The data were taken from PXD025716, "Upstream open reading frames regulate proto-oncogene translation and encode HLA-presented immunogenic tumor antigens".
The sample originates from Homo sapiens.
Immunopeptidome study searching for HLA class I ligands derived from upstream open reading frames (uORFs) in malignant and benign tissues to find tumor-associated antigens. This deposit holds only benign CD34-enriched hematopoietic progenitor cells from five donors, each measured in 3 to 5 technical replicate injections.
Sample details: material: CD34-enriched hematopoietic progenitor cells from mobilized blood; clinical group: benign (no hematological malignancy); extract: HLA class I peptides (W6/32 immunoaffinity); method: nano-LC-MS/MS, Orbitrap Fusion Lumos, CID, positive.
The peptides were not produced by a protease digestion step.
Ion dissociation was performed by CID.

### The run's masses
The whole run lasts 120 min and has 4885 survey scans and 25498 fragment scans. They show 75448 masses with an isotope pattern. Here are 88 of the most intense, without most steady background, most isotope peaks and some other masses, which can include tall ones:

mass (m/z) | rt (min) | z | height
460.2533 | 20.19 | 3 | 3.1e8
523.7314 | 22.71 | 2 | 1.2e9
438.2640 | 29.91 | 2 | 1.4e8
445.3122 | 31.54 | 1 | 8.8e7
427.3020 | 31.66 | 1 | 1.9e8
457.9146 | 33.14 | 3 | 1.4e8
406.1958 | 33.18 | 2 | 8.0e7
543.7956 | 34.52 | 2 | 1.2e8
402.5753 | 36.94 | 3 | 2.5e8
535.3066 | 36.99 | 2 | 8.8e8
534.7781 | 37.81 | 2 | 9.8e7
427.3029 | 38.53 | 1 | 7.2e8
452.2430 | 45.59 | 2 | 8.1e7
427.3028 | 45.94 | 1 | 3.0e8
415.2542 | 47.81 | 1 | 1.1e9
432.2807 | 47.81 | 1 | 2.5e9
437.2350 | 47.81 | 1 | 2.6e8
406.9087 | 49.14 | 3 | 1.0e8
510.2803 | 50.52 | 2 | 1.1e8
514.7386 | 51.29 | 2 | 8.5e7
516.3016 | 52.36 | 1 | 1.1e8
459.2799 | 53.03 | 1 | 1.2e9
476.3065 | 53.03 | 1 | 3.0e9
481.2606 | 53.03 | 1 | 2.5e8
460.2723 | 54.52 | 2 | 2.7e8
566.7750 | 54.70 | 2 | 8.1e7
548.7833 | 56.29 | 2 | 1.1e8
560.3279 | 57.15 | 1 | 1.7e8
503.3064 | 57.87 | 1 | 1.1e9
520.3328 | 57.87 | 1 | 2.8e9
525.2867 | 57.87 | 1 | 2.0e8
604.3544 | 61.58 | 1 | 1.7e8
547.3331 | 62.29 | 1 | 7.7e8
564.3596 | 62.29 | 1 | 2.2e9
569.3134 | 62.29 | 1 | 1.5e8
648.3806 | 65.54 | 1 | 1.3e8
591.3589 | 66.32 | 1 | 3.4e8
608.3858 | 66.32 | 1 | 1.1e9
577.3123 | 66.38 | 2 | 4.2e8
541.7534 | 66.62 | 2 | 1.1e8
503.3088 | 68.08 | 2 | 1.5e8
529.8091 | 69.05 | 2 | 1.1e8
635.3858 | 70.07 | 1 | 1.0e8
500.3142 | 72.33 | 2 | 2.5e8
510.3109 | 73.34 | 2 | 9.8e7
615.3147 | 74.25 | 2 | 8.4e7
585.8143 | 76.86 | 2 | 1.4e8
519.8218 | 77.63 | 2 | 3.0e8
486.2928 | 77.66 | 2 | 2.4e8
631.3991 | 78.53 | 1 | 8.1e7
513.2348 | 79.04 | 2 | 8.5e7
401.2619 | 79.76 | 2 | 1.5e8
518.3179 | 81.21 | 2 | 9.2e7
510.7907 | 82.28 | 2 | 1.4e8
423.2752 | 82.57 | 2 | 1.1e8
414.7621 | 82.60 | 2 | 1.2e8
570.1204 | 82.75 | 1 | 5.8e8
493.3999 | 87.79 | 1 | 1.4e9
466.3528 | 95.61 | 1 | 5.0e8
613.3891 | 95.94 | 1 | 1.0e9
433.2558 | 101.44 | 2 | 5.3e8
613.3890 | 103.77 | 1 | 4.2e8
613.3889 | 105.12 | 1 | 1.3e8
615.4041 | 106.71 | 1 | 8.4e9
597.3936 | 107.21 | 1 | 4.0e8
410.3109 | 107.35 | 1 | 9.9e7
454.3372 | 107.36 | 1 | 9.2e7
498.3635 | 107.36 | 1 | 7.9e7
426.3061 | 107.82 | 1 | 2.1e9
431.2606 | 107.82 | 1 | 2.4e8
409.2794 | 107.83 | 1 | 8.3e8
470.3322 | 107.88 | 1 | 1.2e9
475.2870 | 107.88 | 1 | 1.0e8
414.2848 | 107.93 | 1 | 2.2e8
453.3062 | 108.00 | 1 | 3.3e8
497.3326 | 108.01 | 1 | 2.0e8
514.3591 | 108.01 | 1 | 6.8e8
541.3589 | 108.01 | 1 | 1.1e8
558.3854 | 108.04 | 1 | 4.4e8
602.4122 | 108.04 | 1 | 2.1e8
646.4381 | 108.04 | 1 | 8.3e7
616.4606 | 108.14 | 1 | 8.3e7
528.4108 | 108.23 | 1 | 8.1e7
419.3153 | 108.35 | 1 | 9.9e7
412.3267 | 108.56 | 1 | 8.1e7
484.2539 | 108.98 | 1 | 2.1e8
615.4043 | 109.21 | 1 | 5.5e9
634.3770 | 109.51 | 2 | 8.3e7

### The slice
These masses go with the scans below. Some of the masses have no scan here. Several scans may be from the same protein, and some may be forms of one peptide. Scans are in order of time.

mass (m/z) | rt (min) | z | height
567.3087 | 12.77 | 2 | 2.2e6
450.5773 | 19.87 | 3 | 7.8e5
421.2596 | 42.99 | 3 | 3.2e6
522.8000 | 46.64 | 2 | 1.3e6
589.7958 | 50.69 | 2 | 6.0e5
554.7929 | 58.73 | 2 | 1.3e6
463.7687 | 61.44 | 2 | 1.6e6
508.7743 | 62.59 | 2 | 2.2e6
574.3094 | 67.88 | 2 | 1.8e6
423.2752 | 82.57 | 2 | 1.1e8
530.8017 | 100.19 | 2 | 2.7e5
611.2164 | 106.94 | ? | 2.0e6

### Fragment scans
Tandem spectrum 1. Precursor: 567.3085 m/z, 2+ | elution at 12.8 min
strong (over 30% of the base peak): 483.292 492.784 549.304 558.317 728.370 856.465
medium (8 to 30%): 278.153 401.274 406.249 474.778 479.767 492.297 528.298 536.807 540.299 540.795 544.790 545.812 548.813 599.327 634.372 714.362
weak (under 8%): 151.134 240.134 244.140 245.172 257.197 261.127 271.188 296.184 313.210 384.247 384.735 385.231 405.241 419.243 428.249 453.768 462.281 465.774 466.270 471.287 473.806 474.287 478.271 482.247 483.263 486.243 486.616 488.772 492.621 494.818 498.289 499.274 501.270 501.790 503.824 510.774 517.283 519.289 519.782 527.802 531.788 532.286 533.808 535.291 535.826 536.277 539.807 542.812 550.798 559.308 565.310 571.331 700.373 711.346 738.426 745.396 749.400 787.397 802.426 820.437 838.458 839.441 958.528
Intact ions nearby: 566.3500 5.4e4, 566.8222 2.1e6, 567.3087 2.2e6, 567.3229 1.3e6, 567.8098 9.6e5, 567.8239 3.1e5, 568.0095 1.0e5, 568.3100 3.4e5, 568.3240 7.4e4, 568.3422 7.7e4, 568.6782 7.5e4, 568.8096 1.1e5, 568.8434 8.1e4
Assignment: SRQNIEKKM, 0.99
Fragment annotation:
b2: 244.14
y2-NH3: 261.13
y2: 278.15
y3: 406.25
b4: 486.24
b8++: 492.78
y4-H2O: 517.28
y4: 535.29
a5: 571.33
b5: 599.33
a6: 700.37
b6-NH3: 711.35
b6: 728.37
y6-NH3: 745.40
b7-H2O: 838.46
b7-NH3: 839.44
b7: 856.47
Probable second peptide in the scan: RRADRISKM/2 at m/z 566.82, with b2 313.21, b3 384.25, y4 478.27, b4 499.27, y5 634.37, y6 749.40, y7 820.44

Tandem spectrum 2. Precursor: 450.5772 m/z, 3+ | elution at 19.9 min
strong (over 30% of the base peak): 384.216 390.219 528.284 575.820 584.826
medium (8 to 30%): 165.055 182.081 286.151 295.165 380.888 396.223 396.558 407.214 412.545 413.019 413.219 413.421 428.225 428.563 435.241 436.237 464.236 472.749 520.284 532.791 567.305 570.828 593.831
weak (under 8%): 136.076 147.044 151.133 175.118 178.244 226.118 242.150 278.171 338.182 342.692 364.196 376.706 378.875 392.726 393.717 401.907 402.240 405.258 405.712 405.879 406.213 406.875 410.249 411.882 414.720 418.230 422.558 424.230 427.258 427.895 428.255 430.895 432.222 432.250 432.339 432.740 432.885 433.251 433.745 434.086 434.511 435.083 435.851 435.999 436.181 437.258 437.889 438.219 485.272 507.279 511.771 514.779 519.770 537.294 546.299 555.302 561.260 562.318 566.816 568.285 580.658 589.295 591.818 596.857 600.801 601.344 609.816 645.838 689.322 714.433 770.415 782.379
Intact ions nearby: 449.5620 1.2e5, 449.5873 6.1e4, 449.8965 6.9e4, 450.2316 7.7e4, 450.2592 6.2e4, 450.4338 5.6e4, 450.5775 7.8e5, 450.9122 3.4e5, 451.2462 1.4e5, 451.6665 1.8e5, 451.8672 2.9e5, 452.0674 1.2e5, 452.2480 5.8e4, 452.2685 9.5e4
Assignment: REIREENKLY, 0.99
Fragment annotation:
imm Y: 136.08
y1: 182.08
b4++: 278.17
b2: 286.15
y2: 295.17
b5++: 342.69
b6++: 407.21
b7++: 464.24
ENKL internal: 485.27
b8-NH3++: 519.77
b8++: 528.28
y8++: 532.79
b9-H2O++: 575.82
b9++: 584.83

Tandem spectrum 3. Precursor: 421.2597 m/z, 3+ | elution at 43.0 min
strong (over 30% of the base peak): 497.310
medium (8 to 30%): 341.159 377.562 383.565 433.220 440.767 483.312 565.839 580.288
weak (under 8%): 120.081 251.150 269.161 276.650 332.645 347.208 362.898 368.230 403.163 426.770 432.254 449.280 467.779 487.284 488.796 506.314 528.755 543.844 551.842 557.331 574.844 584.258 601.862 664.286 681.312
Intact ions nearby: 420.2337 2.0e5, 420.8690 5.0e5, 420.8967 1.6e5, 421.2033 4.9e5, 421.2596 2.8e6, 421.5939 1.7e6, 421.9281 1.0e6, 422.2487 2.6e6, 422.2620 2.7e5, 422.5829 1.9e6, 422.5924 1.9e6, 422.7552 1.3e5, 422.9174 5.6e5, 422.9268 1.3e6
Assignment: RRHGLLFLHL, 0.90
Fragment annotation:
imm F: 120.08
y2-H2O: 251.15
y2: 269.16
b3-H2O: 432.25
b7++: 440.77
b8-NH3++: 488.80
b8++: 497.31
b9-NH3++: 557.33
b9++: 565.84

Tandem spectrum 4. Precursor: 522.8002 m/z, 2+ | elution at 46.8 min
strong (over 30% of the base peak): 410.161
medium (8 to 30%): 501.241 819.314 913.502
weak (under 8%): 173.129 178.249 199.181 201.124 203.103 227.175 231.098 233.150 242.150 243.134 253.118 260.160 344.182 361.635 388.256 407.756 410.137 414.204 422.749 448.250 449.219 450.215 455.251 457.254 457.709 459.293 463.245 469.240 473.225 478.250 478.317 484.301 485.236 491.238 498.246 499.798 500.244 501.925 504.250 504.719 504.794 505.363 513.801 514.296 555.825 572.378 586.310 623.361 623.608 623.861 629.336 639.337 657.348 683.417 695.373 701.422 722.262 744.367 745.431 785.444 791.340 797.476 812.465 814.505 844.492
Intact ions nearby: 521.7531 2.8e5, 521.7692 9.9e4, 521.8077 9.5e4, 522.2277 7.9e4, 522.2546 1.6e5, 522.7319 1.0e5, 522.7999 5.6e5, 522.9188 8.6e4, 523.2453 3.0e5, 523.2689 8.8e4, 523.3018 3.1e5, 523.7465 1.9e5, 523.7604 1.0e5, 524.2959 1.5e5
Assignment: TEIELAKQI, 0.99
Fragment annotation:
a2: 203.10
b2: 231.10
y2-H2O: 242.15
y2-NH3: 243.13
y2: 260.16
b3: 344.18
y3: 388.26
y7++: 407.76
b8-H2O++: 448.25
b8++: 457.25
y4: 459.29
b4: 473.23
prec-H2O++: 513.80
y5: 572.38
b5: 586.31
b6-H2O: 639.34
b6: 657.35
y6: 701.42
b7: 785.44
y7-NH3: 797.48
y7: 814.51
b8: 913.50

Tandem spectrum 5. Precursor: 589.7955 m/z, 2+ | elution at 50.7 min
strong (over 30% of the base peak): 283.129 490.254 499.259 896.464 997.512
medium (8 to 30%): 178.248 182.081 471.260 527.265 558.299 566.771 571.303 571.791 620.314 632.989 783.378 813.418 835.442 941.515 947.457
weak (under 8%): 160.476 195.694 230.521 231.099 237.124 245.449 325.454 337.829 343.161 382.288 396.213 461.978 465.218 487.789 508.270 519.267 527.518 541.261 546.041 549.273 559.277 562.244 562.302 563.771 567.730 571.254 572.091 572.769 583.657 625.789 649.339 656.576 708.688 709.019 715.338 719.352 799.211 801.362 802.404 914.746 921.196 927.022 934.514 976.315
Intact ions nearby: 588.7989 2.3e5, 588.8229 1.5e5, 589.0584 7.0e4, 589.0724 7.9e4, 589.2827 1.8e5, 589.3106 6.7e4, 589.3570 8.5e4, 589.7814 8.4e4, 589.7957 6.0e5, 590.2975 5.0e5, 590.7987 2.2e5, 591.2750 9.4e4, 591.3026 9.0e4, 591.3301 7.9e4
Assignment: SRFQTYITY, 0.99
Fragment annotation:
y1: 182.08
y2: 283.13
y3: 396.21
b8-H2O++: 490.25
b8++: 499.26
b4: 519.27
y4-H2O: 541.26
y4: 559.28
b5: 620.31
b6: 783.38
b7: 896.46
b8: 997.51

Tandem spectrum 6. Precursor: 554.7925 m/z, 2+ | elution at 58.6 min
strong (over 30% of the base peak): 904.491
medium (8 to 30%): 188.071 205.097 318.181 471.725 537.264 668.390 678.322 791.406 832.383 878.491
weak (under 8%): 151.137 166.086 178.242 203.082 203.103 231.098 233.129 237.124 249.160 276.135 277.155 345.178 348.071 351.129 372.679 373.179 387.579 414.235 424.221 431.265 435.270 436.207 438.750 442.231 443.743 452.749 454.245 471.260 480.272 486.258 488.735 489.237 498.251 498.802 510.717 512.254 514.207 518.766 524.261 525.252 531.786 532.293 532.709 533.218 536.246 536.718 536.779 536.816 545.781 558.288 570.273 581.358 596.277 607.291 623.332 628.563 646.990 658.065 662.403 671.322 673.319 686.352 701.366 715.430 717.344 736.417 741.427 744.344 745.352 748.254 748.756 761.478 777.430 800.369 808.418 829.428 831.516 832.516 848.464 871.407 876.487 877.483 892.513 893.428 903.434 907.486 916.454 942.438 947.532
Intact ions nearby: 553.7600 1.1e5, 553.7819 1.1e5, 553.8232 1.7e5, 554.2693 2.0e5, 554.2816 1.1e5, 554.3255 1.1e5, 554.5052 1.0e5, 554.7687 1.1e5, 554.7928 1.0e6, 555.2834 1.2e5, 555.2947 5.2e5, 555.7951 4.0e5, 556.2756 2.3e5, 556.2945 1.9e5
Assignment: TEYRGALLW, 0.99
Fragment annotation:
a2: 203.10
y1: 205.10
b2: 231.10
y2: 318.18
y3: 431.27
b8-H2O++: 443.74
b8++: 452.75
b5: 607.29
b6: 678.32
y6: 715.43
b7: 791.41
y7: 878.49
b8: 904.49
Probable second peptide in the scan: PYADQVFRI/2 at m/z 554.79, with y3 435.27, y5 662.40, y6 777.43, y7 848.46

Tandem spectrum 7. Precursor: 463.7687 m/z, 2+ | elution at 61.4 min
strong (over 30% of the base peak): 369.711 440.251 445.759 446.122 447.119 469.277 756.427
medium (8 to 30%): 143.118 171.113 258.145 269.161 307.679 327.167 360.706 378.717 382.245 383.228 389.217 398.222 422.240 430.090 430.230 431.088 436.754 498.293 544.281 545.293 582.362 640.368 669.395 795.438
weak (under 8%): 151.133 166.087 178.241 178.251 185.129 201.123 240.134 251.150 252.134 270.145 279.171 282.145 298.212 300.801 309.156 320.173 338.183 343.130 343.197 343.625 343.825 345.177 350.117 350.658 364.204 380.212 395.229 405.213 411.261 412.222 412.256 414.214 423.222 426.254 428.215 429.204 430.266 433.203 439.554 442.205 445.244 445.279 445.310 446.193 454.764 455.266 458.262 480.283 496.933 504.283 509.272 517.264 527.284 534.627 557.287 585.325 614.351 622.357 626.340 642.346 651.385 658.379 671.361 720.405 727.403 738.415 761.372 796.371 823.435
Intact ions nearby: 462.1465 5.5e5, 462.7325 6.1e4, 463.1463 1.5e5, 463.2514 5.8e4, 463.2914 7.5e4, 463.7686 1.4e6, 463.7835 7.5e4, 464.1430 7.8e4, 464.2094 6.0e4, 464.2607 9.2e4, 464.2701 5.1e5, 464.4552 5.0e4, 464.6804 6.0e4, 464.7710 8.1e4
Assignment: GLSSLSIHL, 0.99
Fragment annotation:
a2: 143.12
b2: 171.11
LS internal: 201.12
b3-H2O: 240.13
y2-H2O: 251.15
b3: 258.15
y2: 269.16
SIH-H2O internal: 320.17
b4-H2O: 327.17
SIH internal: 338.18
b4: 345.18
y7-H2O++: 369.71
y7++: 378.72
y3: 382.25
b8-H2O++: 389.22
b8++: 398.22
y8-H2O++: 426.25
a5: 430.27
b5-H2O: 440.25
prec-H2O++: 454.76
b5: 458.26
y4: 469.28
b6-H2O: 527.28
b6: 545.29
y5: 582.36
b7-H2O: 640.37
y6-H2O: 651.39
b7: 658.38
y6: 669.40
y7-H2O: 738.42
y7: 756.43
b8: 795.44

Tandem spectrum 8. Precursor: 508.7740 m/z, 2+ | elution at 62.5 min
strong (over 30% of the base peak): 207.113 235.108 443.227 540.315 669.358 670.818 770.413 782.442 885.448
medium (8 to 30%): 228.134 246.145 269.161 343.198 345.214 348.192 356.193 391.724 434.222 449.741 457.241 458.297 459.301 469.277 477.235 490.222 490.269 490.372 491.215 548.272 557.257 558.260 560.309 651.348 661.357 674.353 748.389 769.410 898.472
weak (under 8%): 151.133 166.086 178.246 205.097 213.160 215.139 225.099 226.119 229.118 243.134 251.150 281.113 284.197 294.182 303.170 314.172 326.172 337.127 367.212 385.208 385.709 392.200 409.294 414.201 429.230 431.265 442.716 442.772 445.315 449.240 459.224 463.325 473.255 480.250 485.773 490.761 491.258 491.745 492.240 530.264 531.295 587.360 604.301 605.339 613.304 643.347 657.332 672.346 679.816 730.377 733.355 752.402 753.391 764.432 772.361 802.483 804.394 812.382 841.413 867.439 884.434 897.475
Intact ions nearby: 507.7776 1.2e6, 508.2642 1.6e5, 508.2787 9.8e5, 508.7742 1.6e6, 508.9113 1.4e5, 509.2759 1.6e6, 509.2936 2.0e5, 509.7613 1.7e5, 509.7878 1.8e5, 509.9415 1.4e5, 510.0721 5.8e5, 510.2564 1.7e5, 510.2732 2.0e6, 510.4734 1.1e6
Assignment: AYLEALSHL, 0.99
Fragment annotation:
a2: 207.11
LE-CO internal: 215.14
SH internal: 225.10
b2: 235.11
LE internal: 243.13
y2-H2O: 251.15
y2: 269.16
LEA internal: 314.17
b3: 348.19
y3: 356.19
y7++: 391.72
b8-H2O++: 434.22
b8++: 443.23
a4: 449.24
b4-H2O: 459.22
y4: 469.28
y8++: 473.26
b4: 477.24
b5-H2O: 530.26
y5: 540.32
b5: 548.27
b6-H2O: 643.35
y6-H2O: 651.35
b6: 661.36
y6: 669.36
b7-H2O: 730.38
b7: 748.39
y7-H2O: 764.43
y7: 782.44
b8-H2O: 867.44
b8: 885.45

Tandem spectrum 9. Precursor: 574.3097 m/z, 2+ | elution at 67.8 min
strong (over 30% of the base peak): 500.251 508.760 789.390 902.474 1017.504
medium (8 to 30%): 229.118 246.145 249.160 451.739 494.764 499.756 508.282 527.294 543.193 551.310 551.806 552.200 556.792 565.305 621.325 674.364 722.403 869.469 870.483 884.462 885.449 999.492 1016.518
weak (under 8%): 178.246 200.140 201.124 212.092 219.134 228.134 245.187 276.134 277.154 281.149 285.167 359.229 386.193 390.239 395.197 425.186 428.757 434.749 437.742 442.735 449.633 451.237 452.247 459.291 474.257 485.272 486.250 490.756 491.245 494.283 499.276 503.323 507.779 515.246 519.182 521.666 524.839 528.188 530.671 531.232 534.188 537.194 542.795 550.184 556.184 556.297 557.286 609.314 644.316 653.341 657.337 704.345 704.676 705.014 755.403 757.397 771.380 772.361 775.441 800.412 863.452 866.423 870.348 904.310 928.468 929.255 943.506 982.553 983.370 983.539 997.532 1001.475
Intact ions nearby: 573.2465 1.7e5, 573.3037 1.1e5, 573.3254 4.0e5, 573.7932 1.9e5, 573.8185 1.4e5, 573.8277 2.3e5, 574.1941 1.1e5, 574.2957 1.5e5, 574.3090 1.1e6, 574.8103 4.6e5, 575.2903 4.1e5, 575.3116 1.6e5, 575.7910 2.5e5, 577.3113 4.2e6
Assignment: QRLEFDINI, 0.99
Fragment annotation:
y2-H2O: 228.13
y2-NH3: 229.12
y2: 246.15
b2: 285.17
y3: 359.23
b6-H2O++: 386.19
b6++: 395.20
b7-H2O++: 442.74
b7++: 451.74
y4: 474.26
b8-H2O++: 499.76
b8-NH3++: 500.25
b8++: 508.76
b4: 527.29
prec-H2O++: 565.31
y5: 621.33
b5-NH3: 657.34
b5: 674.36
b6-H2O: 771.38
b6-NH3: 772.36
b6: 789.39
y7: 863.45
b7-H2O: 884.46
b7-NH3: 885.45
b7: 902.47
b8-NH3: 999.49
b8: 1016.52

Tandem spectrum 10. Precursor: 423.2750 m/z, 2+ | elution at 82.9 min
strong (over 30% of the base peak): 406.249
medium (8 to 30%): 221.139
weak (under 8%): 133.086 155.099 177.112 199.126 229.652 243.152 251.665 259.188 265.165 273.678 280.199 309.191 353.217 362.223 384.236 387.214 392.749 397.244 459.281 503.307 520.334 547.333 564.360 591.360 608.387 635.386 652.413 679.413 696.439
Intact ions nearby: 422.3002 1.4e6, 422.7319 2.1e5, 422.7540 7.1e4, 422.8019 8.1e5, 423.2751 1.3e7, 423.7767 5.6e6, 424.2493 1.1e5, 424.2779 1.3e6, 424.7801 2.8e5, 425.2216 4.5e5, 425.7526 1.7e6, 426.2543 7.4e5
Assignment: no reliable match

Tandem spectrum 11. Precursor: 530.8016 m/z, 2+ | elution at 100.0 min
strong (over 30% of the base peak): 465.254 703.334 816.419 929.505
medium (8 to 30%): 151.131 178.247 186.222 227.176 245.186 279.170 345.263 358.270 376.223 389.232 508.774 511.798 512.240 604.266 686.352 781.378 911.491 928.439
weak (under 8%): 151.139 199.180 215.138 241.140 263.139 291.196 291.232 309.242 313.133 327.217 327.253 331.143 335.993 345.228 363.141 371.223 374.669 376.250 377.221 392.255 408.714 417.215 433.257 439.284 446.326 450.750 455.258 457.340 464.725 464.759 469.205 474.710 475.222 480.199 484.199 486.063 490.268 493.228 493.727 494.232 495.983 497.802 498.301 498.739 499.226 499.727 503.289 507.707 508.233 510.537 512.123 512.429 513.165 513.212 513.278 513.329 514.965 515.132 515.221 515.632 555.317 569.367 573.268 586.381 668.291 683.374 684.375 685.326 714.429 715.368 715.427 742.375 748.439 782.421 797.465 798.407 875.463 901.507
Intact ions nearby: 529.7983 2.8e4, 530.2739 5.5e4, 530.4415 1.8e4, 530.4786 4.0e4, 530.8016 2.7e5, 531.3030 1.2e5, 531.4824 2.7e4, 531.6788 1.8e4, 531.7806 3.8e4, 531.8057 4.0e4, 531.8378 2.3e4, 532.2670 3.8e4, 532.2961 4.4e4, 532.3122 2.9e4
Assignment: TLMEEVLLL, 0.99
Fragment annotation:
b2: 215.14
y2-H2O: 227.18
y2: 245.19
y3: 358.27
y4: 457.34
b4: 475.22
y5: 586.38
b5: 604.27
b6-H2O: 685.33
b6: 703.33
y6: 715.43
b7-H2O: 798.41
b7: 816.42
a8: 901.51
b8-H2O: 911.49
b8: 929.51

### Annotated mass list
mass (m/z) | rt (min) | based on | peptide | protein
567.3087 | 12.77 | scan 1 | SRQNIEKKM | CAVIN2
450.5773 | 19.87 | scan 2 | REIREENKLY | ASPM
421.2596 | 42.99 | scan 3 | RRHGLLFLHL | PIK3CD
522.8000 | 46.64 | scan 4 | TEIELAKQI | CCT8
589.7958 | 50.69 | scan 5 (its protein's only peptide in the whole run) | SRFQTYITY | COX18 (rests on one peptide)
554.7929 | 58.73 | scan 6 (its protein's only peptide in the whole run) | TEYRGALLW | ICA1 (or a close relative) (rests on one peptide)
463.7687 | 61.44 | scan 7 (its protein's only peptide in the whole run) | GLSSLSIHL | CAMKK2 (rests on one peptide)
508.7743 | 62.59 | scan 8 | AYLEALSHL | PIK3CD
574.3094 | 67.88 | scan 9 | QRLEFDINI | PIK3CD
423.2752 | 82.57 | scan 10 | likely an ethoxylated polymer, one of a series 44.026 Da apart in neutral mass | -
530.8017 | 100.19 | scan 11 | TLMEEVLLL | GOLPH3 (or a close relative)
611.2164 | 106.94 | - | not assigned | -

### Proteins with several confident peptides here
- Scans 3, 8 and 9: 3 peptides of Phosphatidylinositol 4,5-bisphosphate 3-kinase catalytic subunit delta isoform (PIK3CD, O00329). These scans cover residues 373-381, 723-731 and 968-977 of its 1044 residues.